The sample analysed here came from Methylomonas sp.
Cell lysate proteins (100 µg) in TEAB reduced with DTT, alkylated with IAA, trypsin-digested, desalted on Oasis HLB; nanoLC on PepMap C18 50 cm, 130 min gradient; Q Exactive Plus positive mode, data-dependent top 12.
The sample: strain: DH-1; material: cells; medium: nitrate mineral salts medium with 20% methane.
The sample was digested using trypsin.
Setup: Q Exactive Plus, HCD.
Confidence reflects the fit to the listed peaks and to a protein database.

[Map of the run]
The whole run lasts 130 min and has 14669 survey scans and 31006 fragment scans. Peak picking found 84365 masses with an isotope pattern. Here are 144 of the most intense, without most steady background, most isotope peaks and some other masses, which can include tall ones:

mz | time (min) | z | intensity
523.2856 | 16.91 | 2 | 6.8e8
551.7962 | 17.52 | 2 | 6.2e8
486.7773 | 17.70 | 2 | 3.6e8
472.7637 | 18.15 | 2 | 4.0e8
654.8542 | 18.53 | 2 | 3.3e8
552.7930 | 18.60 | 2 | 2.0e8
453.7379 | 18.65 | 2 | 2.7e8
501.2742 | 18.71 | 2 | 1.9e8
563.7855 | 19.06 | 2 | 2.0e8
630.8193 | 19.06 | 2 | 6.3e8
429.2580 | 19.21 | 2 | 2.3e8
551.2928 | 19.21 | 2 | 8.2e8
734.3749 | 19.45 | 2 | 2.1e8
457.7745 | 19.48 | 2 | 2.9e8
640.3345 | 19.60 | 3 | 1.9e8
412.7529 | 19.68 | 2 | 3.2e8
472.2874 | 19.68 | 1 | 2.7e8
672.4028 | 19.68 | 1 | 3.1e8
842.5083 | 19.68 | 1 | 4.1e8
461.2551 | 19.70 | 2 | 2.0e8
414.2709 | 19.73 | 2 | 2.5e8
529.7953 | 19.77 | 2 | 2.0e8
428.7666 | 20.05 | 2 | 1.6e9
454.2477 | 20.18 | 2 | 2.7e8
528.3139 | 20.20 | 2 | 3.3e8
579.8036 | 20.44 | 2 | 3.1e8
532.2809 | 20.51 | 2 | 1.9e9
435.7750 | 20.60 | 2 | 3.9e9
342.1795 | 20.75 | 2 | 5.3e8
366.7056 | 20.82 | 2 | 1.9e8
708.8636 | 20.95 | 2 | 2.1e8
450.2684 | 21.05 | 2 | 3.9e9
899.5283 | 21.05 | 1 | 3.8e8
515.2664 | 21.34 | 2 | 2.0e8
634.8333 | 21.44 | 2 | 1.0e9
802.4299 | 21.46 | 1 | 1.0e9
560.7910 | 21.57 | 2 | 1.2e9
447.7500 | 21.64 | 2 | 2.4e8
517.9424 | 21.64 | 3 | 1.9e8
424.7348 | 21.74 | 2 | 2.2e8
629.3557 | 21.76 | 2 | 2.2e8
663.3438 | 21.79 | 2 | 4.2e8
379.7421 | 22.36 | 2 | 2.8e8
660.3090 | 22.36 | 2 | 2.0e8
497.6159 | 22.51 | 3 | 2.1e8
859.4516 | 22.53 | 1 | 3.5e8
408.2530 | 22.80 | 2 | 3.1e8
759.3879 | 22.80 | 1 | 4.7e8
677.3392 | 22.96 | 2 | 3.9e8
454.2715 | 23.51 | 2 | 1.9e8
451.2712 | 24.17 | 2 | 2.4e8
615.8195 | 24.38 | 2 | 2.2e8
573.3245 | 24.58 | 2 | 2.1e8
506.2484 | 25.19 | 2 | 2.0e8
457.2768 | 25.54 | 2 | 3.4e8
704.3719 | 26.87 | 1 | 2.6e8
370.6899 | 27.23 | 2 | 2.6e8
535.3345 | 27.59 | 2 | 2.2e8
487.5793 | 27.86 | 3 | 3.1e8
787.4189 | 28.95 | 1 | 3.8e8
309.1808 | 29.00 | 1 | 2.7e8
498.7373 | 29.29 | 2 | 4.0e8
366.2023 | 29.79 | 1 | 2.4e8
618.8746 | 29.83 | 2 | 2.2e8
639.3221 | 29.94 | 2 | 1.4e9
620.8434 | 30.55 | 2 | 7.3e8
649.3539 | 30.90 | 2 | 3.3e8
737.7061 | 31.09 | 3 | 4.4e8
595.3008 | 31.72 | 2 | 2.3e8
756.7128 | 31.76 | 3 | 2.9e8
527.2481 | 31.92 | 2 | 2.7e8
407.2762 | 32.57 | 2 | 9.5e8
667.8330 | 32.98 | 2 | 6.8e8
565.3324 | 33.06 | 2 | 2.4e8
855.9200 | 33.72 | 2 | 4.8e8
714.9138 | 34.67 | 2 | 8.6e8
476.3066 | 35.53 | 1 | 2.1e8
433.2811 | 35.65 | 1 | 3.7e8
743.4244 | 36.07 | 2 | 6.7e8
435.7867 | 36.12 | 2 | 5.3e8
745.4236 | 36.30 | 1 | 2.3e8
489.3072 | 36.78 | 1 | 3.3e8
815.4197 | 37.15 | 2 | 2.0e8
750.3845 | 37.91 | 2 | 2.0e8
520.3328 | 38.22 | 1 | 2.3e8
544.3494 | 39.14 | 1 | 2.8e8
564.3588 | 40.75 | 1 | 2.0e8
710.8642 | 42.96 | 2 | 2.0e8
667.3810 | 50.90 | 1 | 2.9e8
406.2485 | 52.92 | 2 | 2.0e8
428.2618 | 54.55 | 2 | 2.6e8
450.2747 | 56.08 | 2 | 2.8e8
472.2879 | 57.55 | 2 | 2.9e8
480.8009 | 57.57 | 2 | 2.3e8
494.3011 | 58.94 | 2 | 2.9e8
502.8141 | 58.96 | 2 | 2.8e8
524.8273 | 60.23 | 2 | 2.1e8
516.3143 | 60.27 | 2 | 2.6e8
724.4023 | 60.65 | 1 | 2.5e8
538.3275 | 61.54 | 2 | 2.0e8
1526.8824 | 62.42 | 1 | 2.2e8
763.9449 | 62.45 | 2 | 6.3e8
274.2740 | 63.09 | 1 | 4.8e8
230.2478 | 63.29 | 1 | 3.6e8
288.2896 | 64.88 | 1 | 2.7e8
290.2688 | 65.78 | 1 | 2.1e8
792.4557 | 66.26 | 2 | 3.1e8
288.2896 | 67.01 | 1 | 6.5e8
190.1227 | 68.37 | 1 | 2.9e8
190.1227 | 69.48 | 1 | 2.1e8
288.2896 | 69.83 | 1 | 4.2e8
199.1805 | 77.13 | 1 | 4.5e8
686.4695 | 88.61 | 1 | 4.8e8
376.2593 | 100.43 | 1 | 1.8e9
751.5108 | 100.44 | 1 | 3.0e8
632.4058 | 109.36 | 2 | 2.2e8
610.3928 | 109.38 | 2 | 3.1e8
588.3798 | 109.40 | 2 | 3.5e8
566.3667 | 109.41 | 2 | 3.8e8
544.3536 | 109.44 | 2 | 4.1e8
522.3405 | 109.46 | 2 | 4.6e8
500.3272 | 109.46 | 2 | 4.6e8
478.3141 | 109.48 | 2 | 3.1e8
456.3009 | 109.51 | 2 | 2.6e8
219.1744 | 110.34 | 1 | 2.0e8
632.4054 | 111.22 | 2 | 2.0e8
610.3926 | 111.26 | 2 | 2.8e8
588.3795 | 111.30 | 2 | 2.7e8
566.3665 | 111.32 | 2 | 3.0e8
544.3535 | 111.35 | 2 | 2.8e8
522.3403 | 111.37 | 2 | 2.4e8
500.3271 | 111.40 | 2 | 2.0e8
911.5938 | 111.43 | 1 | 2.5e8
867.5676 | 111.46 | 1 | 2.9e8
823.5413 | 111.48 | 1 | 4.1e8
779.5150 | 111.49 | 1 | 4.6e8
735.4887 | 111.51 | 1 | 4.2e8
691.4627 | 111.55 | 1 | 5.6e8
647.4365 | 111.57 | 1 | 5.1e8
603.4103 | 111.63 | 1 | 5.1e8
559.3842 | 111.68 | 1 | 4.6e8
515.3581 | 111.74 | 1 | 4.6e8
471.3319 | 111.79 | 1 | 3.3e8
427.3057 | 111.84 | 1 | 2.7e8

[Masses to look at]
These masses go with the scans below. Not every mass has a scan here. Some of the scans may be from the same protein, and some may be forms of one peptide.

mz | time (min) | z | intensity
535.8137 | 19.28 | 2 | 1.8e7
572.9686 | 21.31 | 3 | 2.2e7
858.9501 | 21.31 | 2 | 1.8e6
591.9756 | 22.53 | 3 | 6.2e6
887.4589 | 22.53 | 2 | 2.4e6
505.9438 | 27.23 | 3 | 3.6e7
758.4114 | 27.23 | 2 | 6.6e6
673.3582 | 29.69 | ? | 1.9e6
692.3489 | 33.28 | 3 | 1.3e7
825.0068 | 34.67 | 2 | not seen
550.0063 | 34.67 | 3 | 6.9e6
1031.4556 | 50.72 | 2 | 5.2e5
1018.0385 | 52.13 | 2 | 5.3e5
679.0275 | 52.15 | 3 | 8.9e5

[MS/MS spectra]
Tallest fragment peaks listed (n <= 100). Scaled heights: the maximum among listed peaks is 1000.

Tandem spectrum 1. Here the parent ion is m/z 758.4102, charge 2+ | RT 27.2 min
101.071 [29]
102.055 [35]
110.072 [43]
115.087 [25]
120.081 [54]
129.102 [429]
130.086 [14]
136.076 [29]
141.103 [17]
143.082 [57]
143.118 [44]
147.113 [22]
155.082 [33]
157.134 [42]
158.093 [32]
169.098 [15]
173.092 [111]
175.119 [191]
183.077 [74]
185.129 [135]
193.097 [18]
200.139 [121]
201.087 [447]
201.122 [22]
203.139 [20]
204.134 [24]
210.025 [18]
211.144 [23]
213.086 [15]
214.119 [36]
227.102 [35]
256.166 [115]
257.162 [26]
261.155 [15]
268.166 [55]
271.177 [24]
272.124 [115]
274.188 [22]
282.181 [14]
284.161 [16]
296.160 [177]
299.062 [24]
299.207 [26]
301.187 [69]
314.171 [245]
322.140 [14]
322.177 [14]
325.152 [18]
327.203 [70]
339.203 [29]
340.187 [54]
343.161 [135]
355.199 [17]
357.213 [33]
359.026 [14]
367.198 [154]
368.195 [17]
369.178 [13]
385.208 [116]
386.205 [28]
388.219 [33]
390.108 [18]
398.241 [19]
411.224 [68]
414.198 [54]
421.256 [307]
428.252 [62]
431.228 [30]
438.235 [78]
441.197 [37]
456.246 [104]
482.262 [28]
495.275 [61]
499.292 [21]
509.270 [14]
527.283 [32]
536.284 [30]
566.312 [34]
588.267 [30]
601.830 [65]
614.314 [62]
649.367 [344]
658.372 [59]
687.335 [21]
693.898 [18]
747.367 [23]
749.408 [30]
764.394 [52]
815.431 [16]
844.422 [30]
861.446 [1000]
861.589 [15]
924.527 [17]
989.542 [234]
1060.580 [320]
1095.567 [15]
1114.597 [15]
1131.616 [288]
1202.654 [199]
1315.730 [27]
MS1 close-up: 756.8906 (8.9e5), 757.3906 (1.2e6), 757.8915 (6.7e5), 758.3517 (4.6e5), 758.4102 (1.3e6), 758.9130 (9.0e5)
Interpreted peaks: {"y1+ +R": 175.12, "y2+ +V": 274.19, "y3+ +F": 421.26, "y4+ +D": 536.28, "y5+ +L": 649.37, "y6+ +D": 764.39, "y7+ +P": 861.45, "y7++": 431.23, "y8+ +K": 989.54, "y8++": 495.28, "y9+ +A": 1060.58, "y10+ +A": 1131.62, "y10++": 566.31, "y11+ +A": 1202.65, "y11++": 601.83, "y12+ +L": 1315.73, "y12++": 658.37, "y13++ +A": 693.90, "b2+ +EA": 201.09, "b3+ +L": 314.17, "b4+ +A": 385.21, "b5+ +A": 456.25, "b6+ +A": 527.28, "b11+": 1095.57, "y1-NH3+": 158.09, "y2-NH3+": 257.16, "y6-NH3+": 747.37, "y7-NH3+": 844.42, "y10-NH3+": 1114.60, "b2-H2O+": 183.08, "b3-H2O+": 296.16, "b4-H2O+": 367.20, "b5-H2O+": 438.24, "b6-H2O+": 509.27, "b10-NH3++": 482.26, "a1+": 102.06, "a2+": 173.09, "a4+": 357.21, "a5+": 428.25, "a6+": 499.29, "precursor-H2O++": 749.41, "internal-AA-CO": 115.09, "internal-AA": 143.08, "internal-AL-CO": 157.13, "internal-AL": 185.13, "internal-AK": 200.14, "internal-PD": 213.09, "internal-AAA": 214.12, "internal-ALA": 256.17, "internal-AAK": 271.18, "internal-ALAA": 327.20, "internal-PDLD": 441.20, "internal-PDLDF": 588.27, "internal-PDLDFV": 687.34, "immonium F": 120.08}
Peptide: EALAAAKPDLDFVR - 0.99

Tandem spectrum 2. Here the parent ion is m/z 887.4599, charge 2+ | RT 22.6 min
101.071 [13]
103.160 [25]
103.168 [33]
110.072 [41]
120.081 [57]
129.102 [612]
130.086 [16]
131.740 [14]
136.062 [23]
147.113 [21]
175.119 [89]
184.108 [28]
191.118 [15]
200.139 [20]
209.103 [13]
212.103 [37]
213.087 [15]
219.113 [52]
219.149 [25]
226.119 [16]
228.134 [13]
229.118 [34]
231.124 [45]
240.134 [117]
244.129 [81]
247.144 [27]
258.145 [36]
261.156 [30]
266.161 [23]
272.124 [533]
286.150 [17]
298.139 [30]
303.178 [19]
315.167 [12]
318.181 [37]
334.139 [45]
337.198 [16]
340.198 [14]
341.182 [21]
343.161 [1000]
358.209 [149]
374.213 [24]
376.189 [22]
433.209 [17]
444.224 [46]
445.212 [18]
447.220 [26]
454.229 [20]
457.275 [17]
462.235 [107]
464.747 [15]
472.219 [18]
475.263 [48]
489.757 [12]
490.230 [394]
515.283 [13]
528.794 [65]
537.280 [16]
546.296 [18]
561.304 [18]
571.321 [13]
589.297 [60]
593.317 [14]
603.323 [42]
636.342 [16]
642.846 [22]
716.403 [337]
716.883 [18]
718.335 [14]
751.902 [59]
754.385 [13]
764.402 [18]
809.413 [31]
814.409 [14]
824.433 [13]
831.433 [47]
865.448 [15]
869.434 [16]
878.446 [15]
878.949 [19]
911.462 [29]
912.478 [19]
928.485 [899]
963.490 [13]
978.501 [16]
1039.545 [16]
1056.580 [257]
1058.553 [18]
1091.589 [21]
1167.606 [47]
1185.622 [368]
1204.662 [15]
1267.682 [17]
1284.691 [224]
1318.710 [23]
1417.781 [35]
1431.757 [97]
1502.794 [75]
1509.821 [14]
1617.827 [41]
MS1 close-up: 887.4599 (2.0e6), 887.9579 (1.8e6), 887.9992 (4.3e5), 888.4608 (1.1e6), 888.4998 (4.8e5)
Interpreted peaks: {"y1+ +R": 175.12, "y2+ +Q": 303.18, "y3+ +A": 374.21, "y4+ +T": 475.26, "y5+ +Q": 603.32, "y6+ +L": 716.40, "y7+ +D": 831.43, "y8+ +P": 928.49, "y8++": 464.75, "y9+ +K": 1056.58, "y9++": 528.79, "y10+ +E": 1185.62, "y10++": 593.32, "y11+ +V": 1284.69, "y11++": 642.85, "y12+ +F": 1431.76, "y13+ +A": 1502.79, "y13++": 751.90, "y14+ +D": 1617.83, "y14++": 809.41, "b2+ +(+57.02)-VD": 272.12, "b3+ +A": 343.16, "b4+ +F": 490.23, "b5+ +V": 589.30, "b6+ +E": 718.34, "y2-NH3+": 286.15, "y7-NH3+": 814.41, "y8-NH3+": 911.46, "y9-NH3+": 1039.55, "y10-H2O+": 1167.61, "b4-H2O+": 472.22, "a1+": 129.10, "a2+": 244.13, "a3+": 315.17, "a4+": 462.24, "a5+": 561.30, "precursor-H2O++": 878.45, "precursor-NH3++": 878.95, "internal-AF-CO": 191.12, "internal-PD": 213.09, "internal-AF": 219.11, "internal-FV-CO": 219.15, "internal-VE": 229.12, "internal-EK-H2O": 240.13, "internal-FV": 247.14, "internal-EK": 258.15, "internal-AFV": 318.18, "internal-DAF": 334.14, "internal-KPD": 341.18, "internal-FVE": 376.19, "internal-DAFV": 433.21, "internal-PDLQ": 454.23, "immonium Q": 101.07, "immonium F": 120.08}
Peptide: (+57.02)-VDAFVEKPDLQTAQR - 0.90

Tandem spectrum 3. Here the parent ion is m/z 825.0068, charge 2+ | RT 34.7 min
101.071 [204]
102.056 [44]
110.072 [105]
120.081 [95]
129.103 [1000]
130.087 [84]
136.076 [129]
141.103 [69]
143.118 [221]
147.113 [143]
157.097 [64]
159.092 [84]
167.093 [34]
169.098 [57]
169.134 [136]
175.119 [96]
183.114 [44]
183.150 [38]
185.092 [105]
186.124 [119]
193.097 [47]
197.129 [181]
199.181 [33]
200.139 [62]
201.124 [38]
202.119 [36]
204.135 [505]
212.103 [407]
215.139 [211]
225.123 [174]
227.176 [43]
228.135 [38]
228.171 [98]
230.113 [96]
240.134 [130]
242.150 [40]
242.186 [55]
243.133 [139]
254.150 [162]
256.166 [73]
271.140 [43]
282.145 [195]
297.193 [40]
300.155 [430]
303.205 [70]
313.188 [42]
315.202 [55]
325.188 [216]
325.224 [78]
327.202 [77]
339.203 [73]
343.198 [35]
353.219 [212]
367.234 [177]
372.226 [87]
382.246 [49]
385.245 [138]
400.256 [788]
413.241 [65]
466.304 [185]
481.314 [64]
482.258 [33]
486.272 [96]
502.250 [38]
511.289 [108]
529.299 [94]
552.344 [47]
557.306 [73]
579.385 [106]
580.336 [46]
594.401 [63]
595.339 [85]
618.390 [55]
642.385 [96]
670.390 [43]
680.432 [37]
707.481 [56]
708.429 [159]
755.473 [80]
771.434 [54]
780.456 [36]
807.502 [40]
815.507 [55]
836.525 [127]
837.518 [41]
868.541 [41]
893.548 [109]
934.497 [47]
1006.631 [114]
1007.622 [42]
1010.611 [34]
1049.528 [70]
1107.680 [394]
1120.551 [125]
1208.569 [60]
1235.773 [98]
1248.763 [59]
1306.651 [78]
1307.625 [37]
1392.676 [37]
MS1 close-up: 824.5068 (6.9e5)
Interpreted peaks: {"y1+ +K": 147.11, "y2+ +G": 204.14, "y3+ +V": 303.21, "y4+ +P": 400.26, "y5+ +E": 529.30, "y6+ +L": 642.39, "y7+ +I": 755.47, "y8+ +I": 868.54, "y11+ +PAA": 1107.68, "y12+ +K": 1235.77, "y12++": 618.39, "b2+ +EI": 243.13, "b3+ +G": 300.16, "b4+ +I": 413.24, "b8+": 780.46, "b9+ +I": 893.55, "b10+ +I": 1006.63, "b12+ +LE": 1248.76, "y1-H2O+": 129.10, "y1-NH3+": 130.09, "y2-H2O+": 186.12, "y4-H2O+": 382.25, "y5-H2O+": 511.29, "b2-H2O+": 225.12, "b3-H2O+": 282.15, "a1+": 102.06, "a2+": 215.14, "a4+": 385.25, "precursor-H2O++": 815.51, "internal-PAA": 240.13, "internal-PVG": 254.15, "internal-AAI": 256.17, "internal-KPA": 297.19, "internal-PAAI": 353.22, "internal-PAAII": 466.30, "internal-PAAIIL": 579.39}
Peptide: EIGIKPAAIILEPVGK picked at isotope +1 - 0.99

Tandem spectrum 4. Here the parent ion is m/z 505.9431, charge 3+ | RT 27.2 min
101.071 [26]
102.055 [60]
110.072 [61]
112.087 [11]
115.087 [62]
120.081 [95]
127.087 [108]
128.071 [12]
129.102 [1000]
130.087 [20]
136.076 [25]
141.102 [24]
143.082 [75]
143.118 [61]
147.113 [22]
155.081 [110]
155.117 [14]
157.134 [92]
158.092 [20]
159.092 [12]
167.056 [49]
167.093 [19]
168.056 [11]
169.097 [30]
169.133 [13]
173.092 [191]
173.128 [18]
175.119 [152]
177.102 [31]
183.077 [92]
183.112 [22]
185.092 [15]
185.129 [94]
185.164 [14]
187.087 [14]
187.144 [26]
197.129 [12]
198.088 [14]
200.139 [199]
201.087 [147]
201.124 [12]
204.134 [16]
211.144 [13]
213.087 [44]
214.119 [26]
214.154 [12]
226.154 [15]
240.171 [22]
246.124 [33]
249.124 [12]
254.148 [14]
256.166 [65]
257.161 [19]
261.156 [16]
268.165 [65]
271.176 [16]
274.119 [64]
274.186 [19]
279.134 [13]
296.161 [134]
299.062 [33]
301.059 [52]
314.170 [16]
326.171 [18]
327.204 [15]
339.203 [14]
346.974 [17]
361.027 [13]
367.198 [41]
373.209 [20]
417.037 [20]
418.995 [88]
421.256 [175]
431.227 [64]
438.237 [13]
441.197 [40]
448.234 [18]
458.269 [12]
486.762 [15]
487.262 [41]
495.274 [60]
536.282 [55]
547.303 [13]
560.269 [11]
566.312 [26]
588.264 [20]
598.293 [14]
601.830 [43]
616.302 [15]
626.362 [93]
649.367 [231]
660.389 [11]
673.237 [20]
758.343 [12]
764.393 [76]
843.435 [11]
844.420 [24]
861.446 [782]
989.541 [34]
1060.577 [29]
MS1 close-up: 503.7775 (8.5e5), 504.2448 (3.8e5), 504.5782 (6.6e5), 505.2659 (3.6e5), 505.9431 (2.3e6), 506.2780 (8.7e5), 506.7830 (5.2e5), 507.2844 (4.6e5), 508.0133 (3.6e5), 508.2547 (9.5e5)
Same neutral mass as scan 1, in a different charge state and at about the same time. The peaks in common include scan 1's y6+, y7+, y7++, y8+, y8++, y9+, y10++ and y11++.
Interpreted peaks: {"y1+ +R": 175.12, "y2+ +V": 274.19, "y3+ +F": 421.26, "y4+ +D": 536.28, "y5+ +L": 649.37, "y6+ +D": 764.39, "y7+ +P": 861.45, "y7++": 431.23, "y8+ +K": 989.54, "y8++": 495.27, "y9+ +A": 1060.58, "y10++ +A": 566.31, "y11++ +A": 601.83, "b2+ +EA": 201.09, "b3+ +L": 314.17, "y1-NH3+": 158.09, "y2-NH3+": 257.16, "y7-H2O+": 843.44, "y7-NH3+": 844.42, "y8-NH3++": 486.76, "b2-H2O+": 183.08, "b3-H2O+": 296.16, "b4-H2O+": 367.20, "b5-H2O+": 438.24, "a1+": 102.06, "a2+": 173.09, "internal-AA-CO": 115.09, "internal-AA": 143.08, "internal-AL-CO": 157.13, "internal-PD-CO": 185.09, "internal-AL": 185.13, "internal-AK": 200.14, "internal-PD": 213.09, "internal-AAA": 214.12, "internal-KP": 226.15, "internal-ALA": 256.17, "internal-AAK": 271.18, "internal-PDL": 326.17, "internal-ALAA": 327.20, "internal-PDLD": 441.20, "internal-PDLDF": 588.26, "immonium R-NH3": 112.09, "immonium F": 120.08}
Peptide: EALAAAKPDLDFVR - 0.99

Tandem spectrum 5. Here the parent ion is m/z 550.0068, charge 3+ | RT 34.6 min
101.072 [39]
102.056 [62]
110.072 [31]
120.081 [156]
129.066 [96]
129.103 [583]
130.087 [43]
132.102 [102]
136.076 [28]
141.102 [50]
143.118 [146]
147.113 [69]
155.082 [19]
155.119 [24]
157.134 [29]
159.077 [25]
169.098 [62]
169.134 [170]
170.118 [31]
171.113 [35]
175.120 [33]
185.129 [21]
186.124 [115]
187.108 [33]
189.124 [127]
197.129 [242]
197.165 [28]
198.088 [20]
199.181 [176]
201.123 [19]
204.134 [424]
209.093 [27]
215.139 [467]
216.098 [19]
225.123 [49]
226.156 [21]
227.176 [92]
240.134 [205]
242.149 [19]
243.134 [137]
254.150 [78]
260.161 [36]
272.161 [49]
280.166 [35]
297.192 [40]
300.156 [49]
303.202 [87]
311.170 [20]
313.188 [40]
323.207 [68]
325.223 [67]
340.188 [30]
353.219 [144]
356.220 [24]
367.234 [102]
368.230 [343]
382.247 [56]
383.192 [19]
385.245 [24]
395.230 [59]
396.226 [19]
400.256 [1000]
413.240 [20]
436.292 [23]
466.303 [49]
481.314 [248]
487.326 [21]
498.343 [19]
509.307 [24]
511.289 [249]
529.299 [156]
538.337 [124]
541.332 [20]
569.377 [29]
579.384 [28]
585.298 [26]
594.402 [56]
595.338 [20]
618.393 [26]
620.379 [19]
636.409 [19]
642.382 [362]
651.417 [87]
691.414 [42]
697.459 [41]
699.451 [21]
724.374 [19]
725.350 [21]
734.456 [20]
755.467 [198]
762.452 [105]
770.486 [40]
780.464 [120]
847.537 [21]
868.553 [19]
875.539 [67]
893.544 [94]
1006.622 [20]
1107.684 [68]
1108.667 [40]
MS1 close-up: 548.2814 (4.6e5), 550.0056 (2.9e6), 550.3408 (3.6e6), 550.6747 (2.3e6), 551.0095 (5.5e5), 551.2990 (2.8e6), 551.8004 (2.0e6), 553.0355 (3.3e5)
Interpreted peaks: {"y1+ +K": 147.11, "y2+ +G": 204.13, "y3+ +V": 303.20, "y4+ +P": 400.26, "y5+ +E": 529.30, "y6+ +L": 642.38, "y7+ +I": 755.47, "y8+ +I": 868.55, "y11+ +PAA": 1107.68, "y12++ +K": 618.39, "b2+ +EI": 243.13, "b3+ +G": 300.16, "b4+ +I": 413.24, "b5+ +K": 541.33, "b8+ +PAA": 780.46, "b9+ +I": 893.54, "b10+ +I": 1006.62, "y1-H2O+": 129.10, "y1-NH3+": 130.09, "y2-H2O+": 186.12, "y2-NH3+": 187.11, "y4-H2O+": 382.25, "y5-H2O+": 511.29, "b2-H2O+": 225.12, "b4-H2O+": 395.23, "b6-H2O+": 620.38, "b7-H2O+": 691.41, "b8-H2O+": 762.45, "b9-H2O+": 875.54, "a1+": 102.06, "a2+": 215.14, "a3+": 272.16, "a4+": 385.25, "internal-PA-CO": 141.10, "internal-IG-CO": 143.12, "internal-AI-CO": 157.13, "internal-PA": 169.10, "internal-PV-CO": 169.13, "internal-IG": 171.11, "internal-AI": 185.13, "internal-PV": 197.13, "internal-II-CO": 199.18, "internal-KP": 226.16, "internal-II": 227.18, "internal-PAA": 240.13, "internal-PVG": 254.15, "internal-KPA": 297.19, "internal-LEP": 340.19, "internal-PAAI": 353.22, "internal-ILE": 356.22, "internal-KPAA": 368.23, "internal-EPVG": 383.19, "internal-PAAII": 466.30, "internal-PAAIIL": 579.38}
Peptide: EIGIKPAAIILEPVGK - 0.99

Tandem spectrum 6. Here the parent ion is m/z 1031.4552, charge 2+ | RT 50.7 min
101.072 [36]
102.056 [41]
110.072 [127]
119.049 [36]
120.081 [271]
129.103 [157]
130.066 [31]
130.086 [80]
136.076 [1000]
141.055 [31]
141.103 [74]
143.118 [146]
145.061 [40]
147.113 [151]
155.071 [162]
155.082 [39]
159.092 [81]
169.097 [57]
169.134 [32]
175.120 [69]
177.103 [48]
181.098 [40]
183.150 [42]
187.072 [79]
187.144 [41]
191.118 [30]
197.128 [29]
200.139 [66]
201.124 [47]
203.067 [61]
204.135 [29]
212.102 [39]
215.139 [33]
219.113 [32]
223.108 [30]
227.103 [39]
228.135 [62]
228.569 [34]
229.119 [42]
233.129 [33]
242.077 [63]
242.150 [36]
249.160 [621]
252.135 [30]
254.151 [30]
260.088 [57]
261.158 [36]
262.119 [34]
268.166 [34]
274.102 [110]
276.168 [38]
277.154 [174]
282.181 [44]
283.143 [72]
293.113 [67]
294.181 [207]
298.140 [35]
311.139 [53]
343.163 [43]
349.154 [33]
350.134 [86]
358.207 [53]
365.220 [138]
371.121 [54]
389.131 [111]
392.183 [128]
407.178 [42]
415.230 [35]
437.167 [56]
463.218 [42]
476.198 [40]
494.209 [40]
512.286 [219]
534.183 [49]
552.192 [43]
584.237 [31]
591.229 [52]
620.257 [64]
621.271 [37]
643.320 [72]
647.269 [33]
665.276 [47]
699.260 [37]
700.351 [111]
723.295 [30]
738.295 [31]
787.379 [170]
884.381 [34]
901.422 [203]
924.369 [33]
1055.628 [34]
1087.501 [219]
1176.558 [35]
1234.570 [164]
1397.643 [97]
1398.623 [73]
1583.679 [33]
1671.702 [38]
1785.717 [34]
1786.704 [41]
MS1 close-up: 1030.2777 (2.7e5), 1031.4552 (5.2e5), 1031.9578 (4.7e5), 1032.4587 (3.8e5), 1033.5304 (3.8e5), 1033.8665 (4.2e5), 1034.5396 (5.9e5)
Interpreted peaks: {"y1+ +K": 147.11, "y2+ +F": 294.18, "y3+ +A": 365.22, "y4+ +F": 512.29, "y5+ +M": 643.32, "y6+ +G": 700.35, "y7+ +S": 787.38, "y8+ +N": 901.42, "y9+ +W": 1087.50, "y10+ +F": 1234.57, "y11+ +Y": 1397.64, "y13+ +GE": 1583.68, "b2+ +YL": 277.15, "b3+ +D": 392.18, "b6+ +SGE": 665.28, "y1-H2O+": 129.10, "y1-NH3+": 130.09, "y2-H2O+": 276.17, "b6-H2O+": 647.27, "a2+": 249.16, "internal-SG": 145.06, "internal-GE": 187.07, "internal-FA-CO": 191.12, "internal-LD-CO": 201.12, "internal-DS": 203.07, "internal-FA": 219.11, "internal-LD": 229.12, "internal-DSG-H2O": 242.08, "internal-DSG": 260.09, "internal-SGE": 274.10, "internal-YF-CO": 283.14, "internal-EY": 293.11, "internal-YF": 311.14, "internal-GEY": 350.13, "internal-DSGE": 389.13, "internal-SGEY": 437.17, "immonium E": 102.06, "immonium F": 120.08, "immonium Y": 136.08, "immonium W": 159.09}
Peptide: YLDSGEYFWNSGMFAFK - 0.99

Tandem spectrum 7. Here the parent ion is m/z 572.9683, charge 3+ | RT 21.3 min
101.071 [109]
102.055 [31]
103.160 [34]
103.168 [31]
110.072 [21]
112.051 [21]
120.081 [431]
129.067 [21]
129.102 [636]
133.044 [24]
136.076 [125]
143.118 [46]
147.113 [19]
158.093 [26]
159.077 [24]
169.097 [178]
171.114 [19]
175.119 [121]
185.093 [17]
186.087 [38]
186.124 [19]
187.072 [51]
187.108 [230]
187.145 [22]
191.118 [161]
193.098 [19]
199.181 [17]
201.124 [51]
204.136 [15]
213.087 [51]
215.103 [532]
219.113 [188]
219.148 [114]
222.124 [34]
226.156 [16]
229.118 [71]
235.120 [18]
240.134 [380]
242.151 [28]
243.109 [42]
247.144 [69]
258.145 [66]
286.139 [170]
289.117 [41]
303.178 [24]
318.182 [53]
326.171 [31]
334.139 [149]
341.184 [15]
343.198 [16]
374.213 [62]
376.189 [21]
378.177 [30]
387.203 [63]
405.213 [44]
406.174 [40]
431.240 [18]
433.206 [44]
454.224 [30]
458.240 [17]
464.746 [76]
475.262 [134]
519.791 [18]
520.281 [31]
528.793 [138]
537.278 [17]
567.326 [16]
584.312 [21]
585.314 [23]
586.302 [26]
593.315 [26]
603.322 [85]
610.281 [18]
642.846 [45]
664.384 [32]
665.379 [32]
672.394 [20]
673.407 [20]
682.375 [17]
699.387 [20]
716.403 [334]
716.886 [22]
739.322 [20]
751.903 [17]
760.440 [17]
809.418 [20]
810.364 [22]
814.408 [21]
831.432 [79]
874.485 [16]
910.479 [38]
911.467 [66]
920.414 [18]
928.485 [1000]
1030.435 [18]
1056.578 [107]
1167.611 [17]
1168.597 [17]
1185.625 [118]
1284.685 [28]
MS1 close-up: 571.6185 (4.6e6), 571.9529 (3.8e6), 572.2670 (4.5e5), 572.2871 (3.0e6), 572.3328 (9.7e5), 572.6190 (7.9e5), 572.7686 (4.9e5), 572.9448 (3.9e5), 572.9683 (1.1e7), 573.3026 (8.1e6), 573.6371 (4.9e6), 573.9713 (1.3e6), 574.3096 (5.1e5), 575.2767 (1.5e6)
Compared with scan 2, this peptide measures about 57.02 Da lighter. Recurring here: that scan's y9+, y9++, y10+, y10++, y11+, y11++, y13++ and y14++. Moved by the same mass: scan 2's b2+ to 215.10, b3+ to 286.14, b4+ to 433.21.
Interpreted peaks: {"y1+ +R": 175.12, "y2+ +Q": 303.18, "y3+ +A": 374.21, "y4+ +T": 475.26, "y5+ +Q": 603.32, "y6+ +L": 716.40, "y7+ +D": 831.43, "y8+ +P": 928.49, "y8++": 464.75, "y9+ +K": 1056.58, "y9++": 528.79, "y10+ +E": 1185.63, "y10++": 593.32, "y11+ +V": 1284.69, "y11++": 642.85, "y13++ +AF": 751.90, "y14++ +D": 809.42, "b2+ +VD": 215.10, "b3+ +A": 286.14, "b4+ +F": 433.21, "y1-NH3+": 158.09, "y4-NH3+": 458.24, "y5-H2O+": 585.31, "y6-NH3+": 699.39, "y7-NH3+": 814.41, "y8-H2O+": 910.48, "y8-NH3+": 911.47, "y9-H2O++": 519.79, "y9-NH3++": 520.28, "y10-H2O+": 1167.61, "y10-NH3+": 1168.60, "y10-H2O++": 584.31, "a2+": 187.11, "a3+": 258.15, "a4+": 405.21, "internal-DA-CO": 159.08, "internal-PD-CO": 185.09, "internal-DA": 187.07, "internal-AF-CO": 191.12, "internal-VE-CO": 201.12, "internal-PD": 213.09, "internal-AF": 219.11, "internal-FV-CO": 219.15, "internal-KP": 226.16, "internal-VE": 229.12, "internal-LQ": 242.15, "internal-FV": 247.14, "internal-AFV": 318.18, "internal-PDL": 326.17, "internal-DAF": 334.14, "internal-KPD": 341.18, "internal-LQT": 343.20, "internal-FVE": 376.19, "immonium Q": 101.07, "immonium E": 102.06, "immonium F": 120.08}
Peptide: VDAFVEKPDLQTAQR - 0.99

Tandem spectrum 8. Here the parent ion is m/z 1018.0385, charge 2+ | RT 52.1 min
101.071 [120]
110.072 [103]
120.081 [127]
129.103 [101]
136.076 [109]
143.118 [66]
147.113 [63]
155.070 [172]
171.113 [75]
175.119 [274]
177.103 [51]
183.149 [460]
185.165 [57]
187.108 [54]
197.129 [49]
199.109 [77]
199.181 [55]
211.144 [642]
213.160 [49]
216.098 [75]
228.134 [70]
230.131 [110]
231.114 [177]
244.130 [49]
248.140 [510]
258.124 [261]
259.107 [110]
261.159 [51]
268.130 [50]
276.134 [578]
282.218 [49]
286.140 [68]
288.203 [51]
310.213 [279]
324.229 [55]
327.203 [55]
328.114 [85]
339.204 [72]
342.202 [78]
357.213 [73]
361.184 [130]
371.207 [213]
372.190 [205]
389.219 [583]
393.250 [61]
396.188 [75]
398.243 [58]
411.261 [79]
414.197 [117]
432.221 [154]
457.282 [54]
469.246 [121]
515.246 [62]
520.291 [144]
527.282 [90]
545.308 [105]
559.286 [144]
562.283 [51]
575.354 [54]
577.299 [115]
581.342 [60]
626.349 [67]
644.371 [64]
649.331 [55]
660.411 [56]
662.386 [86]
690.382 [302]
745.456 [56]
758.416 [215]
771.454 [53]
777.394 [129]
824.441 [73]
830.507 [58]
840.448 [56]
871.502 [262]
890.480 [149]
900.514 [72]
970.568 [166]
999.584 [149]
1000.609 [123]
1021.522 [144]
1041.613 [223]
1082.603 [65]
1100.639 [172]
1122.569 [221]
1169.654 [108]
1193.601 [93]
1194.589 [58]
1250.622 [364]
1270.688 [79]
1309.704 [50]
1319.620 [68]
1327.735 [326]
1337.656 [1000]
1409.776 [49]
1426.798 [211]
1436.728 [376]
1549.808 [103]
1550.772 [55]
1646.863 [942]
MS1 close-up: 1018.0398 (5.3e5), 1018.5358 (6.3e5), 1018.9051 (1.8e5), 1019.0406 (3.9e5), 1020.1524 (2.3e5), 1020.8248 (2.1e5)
Interpreted peaks: {"y1+ +R": 175.12, "y2+ +L": 288.20, "y4+ +TM": 520.29, "y5+ +E": 649.33, "y6+ +Q": 777.39, "y7+ +I": 890.48, "y8+ +M": 1021.52, "y9+ +T": 1122.57, "y10+ +A": 1193.60, "y11+ +G": 1250.62, "y12+ +S": 1337.66, "y13+ +V": 1436.73, "y14+ +L": 1549.81, "y15+ +P": 1646.86, "b2+ +QF": 276.13, "b3+ +L": 389.22, "b2-H2O+": 258.12, "b2-NH3+": 259.11, "b3-H2O+": 371.21, "b3-NH3+": 372.19, "b4-NH3+": 469.25, "b5-H2O+": 581.34, "a1+": 101.07, "a2+": 248.14, "internal-LP-CO": 183.15, "internal-LV-CO": 185.17, "internal-VS": 187.11, "internal-LP": 211.14, "internal-LV": 213.16, "internal-SGA": 216.10, "internal-VSG": 244.13, "internal-FL": 261.16, "internal-PLV": 310.21, "internal-LPL": 324.23, "internal-LVSG": 357.21, "immonium F": 120.08}
Peptide: QFLPLVSGATMIQETMLR - 0.99

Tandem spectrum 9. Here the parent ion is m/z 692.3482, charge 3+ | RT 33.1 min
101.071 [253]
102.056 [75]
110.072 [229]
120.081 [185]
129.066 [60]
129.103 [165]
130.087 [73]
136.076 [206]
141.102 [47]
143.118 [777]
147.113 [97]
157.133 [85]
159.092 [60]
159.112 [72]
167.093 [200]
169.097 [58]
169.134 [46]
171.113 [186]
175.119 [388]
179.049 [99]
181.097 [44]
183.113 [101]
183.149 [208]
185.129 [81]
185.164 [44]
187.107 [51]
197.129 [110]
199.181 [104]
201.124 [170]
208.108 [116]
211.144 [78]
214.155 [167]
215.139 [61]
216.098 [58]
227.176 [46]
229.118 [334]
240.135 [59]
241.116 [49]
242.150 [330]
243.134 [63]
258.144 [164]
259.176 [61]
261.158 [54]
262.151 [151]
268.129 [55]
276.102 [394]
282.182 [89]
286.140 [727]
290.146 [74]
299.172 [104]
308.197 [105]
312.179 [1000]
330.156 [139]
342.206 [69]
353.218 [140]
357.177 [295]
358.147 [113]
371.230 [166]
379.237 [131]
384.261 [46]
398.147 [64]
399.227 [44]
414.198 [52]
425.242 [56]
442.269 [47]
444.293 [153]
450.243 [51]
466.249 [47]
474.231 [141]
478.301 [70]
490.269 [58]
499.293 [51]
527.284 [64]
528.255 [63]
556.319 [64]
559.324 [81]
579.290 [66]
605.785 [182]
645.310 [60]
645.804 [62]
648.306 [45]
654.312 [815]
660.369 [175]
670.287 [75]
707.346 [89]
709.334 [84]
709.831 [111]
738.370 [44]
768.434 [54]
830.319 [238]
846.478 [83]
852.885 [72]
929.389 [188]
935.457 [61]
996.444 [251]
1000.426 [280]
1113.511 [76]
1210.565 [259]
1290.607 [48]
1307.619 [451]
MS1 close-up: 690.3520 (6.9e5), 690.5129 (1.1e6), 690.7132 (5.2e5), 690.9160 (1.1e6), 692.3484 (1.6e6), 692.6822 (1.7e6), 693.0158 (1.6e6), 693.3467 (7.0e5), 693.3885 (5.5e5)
Interpreted peaks: {"y1+ +R": 175.12, "y2+ +H": 312.18, "y5+ +NED": 670.29, "y6+ +C(+57.02)": 830.32, "y7+ +V": 929.39, "y8+ +A": 1000.43, "y9+ +I": 1113.51, "y10+ +P": 1210.57, "y10++": 605.79, "y11+ +P": 1307.62, "y11++": 654.31, "b2+ +LD": 229.12, "b3+ +G": 286.14, "b4+ +L": 399.23, "b6+ +AG": 527.28, "y11-H2O++": 645.31, "y11-NH3++": 645.80, "y12-H2O++": 709.33, "y12-NH3++": 709.83, "b3-H2O+": 268.13, "a2+": 201.12, "a3+": 258.14, "a4+": 371.23, "internal-AG": 129.07, "internal-GL-CO": 143.12, "internal-LA-CO": 157.13, "internal-GL": 171.11, "internal-PI-CO": 183.15, "internal-LA": 185.13, "internal-PI": 211.14, "internal-LQ-CO": 214.16, "internal-LQ": 242.15, "internal-PIA": 282.18, "internal-GLQ": 299.17, "internal-PPI": 308.20, "internal-DGLA": 357.18, "internal-PPIA": 379.24, "internal-PPIAV": 478.30, "immonium Q": 101.07, "immonium E": 102.06, "immonium H": 110.07}
Peptide: LDGLAGLQPPIAVC(+57.02)NEDHR - 0.99
Likely co-fragmented peptide: HQLAEQVELYQSDLFEK/3 at m/z 693.01, with y1+ 147.11, b4+ 450.24, b5+ 579.29, b6+ 707.35, y6+ 738.37, b8+ 935.46

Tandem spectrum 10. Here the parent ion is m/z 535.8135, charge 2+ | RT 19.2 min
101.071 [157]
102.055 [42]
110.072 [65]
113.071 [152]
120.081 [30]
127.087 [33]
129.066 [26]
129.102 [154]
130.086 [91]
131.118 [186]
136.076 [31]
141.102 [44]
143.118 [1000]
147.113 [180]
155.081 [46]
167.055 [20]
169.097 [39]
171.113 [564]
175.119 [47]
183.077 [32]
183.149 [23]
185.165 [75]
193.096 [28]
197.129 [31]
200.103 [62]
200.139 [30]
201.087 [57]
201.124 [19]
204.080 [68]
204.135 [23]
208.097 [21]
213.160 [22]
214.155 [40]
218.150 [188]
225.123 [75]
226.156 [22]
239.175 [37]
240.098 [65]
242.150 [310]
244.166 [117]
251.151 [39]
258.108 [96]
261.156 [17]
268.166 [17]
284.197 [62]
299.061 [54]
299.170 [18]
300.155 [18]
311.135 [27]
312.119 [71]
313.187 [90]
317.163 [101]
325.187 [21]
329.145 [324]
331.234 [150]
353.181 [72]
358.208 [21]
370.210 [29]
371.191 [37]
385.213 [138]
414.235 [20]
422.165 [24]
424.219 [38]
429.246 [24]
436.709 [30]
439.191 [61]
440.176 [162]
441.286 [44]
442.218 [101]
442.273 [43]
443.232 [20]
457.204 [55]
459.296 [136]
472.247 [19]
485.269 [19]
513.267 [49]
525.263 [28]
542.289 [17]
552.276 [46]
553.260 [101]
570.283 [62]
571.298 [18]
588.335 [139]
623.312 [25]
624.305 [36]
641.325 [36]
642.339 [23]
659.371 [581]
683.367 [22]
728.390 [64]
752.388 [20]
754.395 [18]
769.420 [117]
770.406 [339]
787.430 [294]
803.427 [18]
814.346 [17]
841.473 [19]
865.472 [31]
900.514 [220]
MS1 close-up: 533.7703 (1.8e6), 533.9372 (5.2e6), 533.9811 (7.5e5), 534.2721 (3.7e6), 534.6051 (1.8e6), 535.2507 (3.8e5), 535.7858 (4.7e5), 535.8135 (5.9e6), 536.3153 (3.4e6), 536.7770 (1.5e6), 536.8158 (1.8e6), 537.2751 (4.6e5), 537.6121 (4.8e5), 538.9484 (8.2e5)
Interpreted peaks: {"y1+ +K": 147.11, "y2+ +A": 218.15, "y3+ +L": 331.23, "y4+ +Q": 459.30, "y5+ +E": 588.34, "y6+ +A": 659.37, "y7+ +Q": 787.43, "y8+ +I": 900.51, "b2+ +AV": 171.11, "b3+ +I": 284.20, "y1-H2O+": 129.10, "y1-NH3+": 130.09, "y2-H2O+": 200.14, "y2-NH3+": 201.12, "y6-NH3+": 642.34, "y7-H2O+": 769.42, "y7-NH3+": 770.41, "y7-H2O++": 385.21, "a2+": 143.12, "internal-AE-H2O": 183.08, "internal-VI-CO": 185.17, "internal-QA": 200.10, "internal-AE": 201.09, "internal-VI": 213.16, "internal-IQ-CO": 214.16, "internal-EQ-H2O": 240.10, "internal-IQ": 242.15, "internal-EQ": 258.11, "internal-QAE-H2O": 311.14, "internal-IQA": 313.19, "internal-QAE": 329.15, "internal-EQL-H2O": 353.18, "internal-EQL": 371.19, "internal-QAEQ": 457.20, "immonium Q": 101.07, "immonium E": 102.06}
Peptide: AVIQAEQLAK - 0.99

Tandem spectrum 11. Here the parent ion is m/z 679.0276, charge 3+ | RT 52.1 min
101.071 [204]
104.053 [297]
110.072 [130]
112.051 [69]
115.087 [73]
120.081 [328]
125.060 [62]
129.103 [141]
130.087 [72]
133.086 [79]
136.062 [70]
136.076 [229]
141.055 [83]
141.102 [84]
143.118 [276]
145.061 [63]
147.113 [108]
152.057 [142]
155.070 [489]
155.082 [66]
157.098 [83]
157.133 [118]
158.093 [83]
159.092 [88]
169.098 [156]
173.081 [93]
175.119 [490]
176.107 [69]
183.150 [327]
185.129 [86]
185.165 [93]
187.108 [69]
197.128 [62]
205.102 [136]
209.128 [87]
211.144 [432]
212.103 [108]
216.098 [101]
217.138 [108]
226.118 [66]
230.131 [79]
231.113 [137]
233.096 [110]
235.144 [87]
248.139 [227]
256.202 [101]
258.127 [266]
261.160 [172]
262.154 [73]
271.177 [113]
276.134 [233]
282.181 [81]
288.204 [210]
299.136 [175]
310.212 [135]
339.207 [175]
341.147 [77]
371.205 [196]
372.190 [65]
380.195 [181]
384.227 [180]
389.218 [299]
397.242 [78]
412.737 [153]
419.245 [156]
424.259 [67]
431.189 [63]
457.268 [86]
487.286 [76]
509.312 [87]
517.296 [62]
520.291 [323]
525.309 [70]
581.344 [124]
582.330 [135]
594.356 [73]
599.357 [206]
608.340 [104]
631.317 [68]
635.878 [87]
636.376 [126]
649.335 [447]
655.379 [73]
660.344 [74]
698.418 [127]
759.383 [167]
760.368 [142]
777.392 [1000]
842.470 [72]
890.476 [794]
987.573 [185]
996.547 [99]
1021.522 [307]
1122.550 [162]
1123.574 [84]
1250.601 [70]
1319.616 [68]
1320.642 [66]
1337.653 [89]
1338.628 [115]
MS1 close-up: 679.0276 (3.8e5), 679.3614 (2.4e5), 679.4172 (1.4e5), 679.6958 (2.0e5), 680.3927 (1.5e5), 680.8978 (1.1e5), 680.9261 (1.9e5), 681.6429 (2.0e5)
The same neutral mass as scan 8, in a different charge state and at about the same time. Recurring here: that scan's y1+, y2+, y4+, y5+, y6+, y7+, y8+ and y12+.
Interpreted peaks: {"y1+ +R": 175.12, "y2+ +L": 288.20, "y3+ +M": 419.25, "y4+ +T": 520.29, "y5+ +E": 649.34, "y6+ +Q": 777.39, "y7+ +I": 890.48, "y8+ +M": 1021.52, "y12+": 1337.65, "b2+ +QF": 276.13, "b3+ +L": 389.22, "b5+ +PL": 599.36, "b6+ +V": 698.42, "b8+ +SG": 842.47, "y1-NH3+": 158.09, "y2-NH3+": 271.18, "y5-H2O+": 631.32, "y6-H2O+": 759.38, "y6-NH3+": 760.37, "y6-H2O++": 380.20, "y12-NH3+": 1320.64, "b2-H2O+": 258.13, "b3-H2O+": 371.21, "b3-NH3+": 372.19, "b5-H2O+": 581.34, "b5-NH3+": 582.33, "b10-H2O+": 996.55, "a1+": 101.07, "a2+": 248.14, "internal-SG": 145.06, "internal-VS-H2O": 169.10, "internal-LP-CO": 183.15, "internal-VS": 187.11, "internal-TM-CO": 205.10, "internal-LP": 211.14, "internal-SGA": 216.10, "internal-TM": 233.10, "internal-FL": 261.16, "internal-PLV": 310.21, "internal-PLVS": 397.24, "immonium M": 104.05, "immonium F": 120.08}
Peptide: QFLPLVSGATMIQETMLR - 0.99

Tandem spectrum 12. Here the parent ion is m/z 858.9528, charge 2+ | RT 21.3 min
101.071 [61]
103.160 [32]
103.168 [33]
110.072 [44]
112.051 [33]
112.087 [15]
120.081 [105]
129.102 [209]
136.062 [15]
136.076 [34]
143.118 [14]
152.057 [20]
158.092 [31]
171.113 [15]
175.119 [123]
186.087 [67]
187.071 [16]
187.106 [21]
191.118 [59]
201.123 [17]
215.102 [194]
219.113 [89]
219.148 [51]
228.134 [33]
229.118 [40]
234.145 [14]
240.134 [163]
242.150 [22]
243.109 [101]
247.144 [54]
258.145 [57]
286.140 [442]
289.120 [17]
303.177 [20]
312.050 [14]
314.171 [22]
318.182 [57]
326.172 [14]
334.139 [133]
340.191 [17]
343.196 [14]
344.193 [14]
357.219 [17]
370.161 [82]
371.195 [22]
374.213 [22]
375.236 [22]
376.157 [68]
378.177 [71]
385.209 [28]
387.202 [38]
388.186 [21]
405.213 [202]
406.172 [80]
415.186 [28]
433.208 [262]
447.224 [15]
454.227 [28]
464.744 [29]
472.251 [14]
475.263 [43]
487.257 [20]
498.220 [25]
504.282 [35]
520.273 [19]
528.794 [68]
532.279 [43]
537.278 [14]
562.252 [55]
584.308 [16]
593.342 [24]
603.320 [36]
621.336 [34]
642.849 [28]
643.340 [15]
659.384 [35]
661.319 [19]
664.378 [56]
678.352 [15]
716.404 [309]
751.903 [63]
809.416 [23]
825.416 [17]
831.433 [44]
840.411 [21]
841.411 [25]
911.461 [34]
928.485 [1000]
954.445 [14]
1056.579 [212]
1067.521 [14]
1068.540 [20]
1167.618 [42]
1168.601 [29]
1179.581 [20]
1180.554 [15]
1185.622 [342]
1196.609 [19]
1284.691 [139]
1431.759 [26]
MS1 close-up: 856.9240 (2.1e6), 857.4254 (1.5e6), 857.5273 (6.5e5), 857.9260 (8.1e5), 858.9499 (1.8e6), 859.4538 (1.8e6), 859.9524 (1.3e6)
Same neutral mass as scan 7, in a different charge state and at about the same time. The peaks in common include scan 7's y8++, y9+, y9++, y10+, y11+, y11++, y13++ and y14++.
Interpreted peaks: {"y1+ +R": 175.12, "y2+ +Q": 303.18, "y3+ +A": 374.21, "y4+ +T": 475.26, "y5+ +Q": 603.32, "y6+ +L": 716.40, "y7+ +D": 831.43, "y8+ +P": 928.49, "y8++": 464.74, "y9+ +K": 1056.58, "y9++": 528.79, "y10+ +E": 1185.62, "y11+ +V": 1284.69, "y11++": 642.85, "y12+ +F": 1431.76, "y13++ +A": 751.90, "y14++ +D": 809.42, "b2+ +VD": 215.10, "b3+ +A": 286.14, "b4+ +F": 433.21, "b5+ +V": 532.28, "b6+ +E": 661.32, "y1-NH3+": 158.09, "y8-NH3+": 911.46, "y10-H2O+": 1167.62, "y10-NH3+": 1168.60, "y10-H2O++": 584.31, "a2+": 187.11, "a3+": 258.15, "a4+": 405.21, "a5+": 504.28, "internal-DA": 187.07, "internal-AF-CO": 191.12, "internal-VE-CO": 201.12, "internal-AF": 219.11, "internal-FV-CO": 219.15, "internal-VE": 229.12, "internal-LQ": 242.15, "internal-FV": 247.14, "internal-AFV": 318.18, "internal-PDL": 326.17, "internal-DAF": 334.14, "internal-LQT": 343.20, "internal-AFVE": 447.22, "internal-PDLQ": 454.23, "immonium Q": 101.07, "immonium R-NH3": 112.09, "immonium F": 120.08}
Peptide: VDAFVEKPDLQTAQR - 0.99

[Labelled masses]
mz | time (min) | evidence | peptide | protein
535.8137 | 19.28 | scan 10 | AVIQAEQLAK | cpsB
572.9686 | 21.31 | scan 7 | VDAFVEKPDLQTAQR | cpsB
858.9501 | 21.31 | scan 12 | VDAFVEKPDLQTAQR | cpsB
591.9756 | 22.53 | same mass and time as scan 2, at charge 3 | (+57.02)-VDAFVEKPDLQTAQR | cpsB
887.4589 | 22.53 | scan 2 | (+57.02)-VDAFVEKPDLQTAQR | cpsB
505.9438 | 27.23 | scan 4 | EALAAAKPDLDFVR | cpsB
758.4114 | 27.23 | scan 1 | EALAAAKPDLDFVR | cpsB
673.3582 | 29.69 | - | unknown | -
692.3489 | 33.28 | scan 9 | LDGLAGLQPPIAVC(+57.02)NEDHR | cpsB
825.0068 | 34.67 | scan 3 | EIGIKPAAIILEPVGK picked at isotope +1 | cpsB
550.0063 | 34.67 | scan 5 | EIGIKPAAIILEPVGK | cpsB
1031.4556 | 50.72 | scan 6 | YLDSGEYFWNSGMFAFK | cpsB
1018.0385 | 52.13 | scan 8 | QFLPLVSGATMIQETMLR | cpsB
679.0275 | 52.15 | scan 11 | QFLPLVSGATMIQETMLR | cpsB

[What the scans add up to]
- Scans 1, 2, 3, 4, 5, 6, 7, 8, 9, 10, 11 and 12: 7 peptides of mannose-1-phosphate guanylyltransferase (cpsB, A0A291IJJ0, Methylomonas koyamae). These scans cover residues 25-61, 70-85, 123-132, 166-197 and 218-231 of its 466 residues.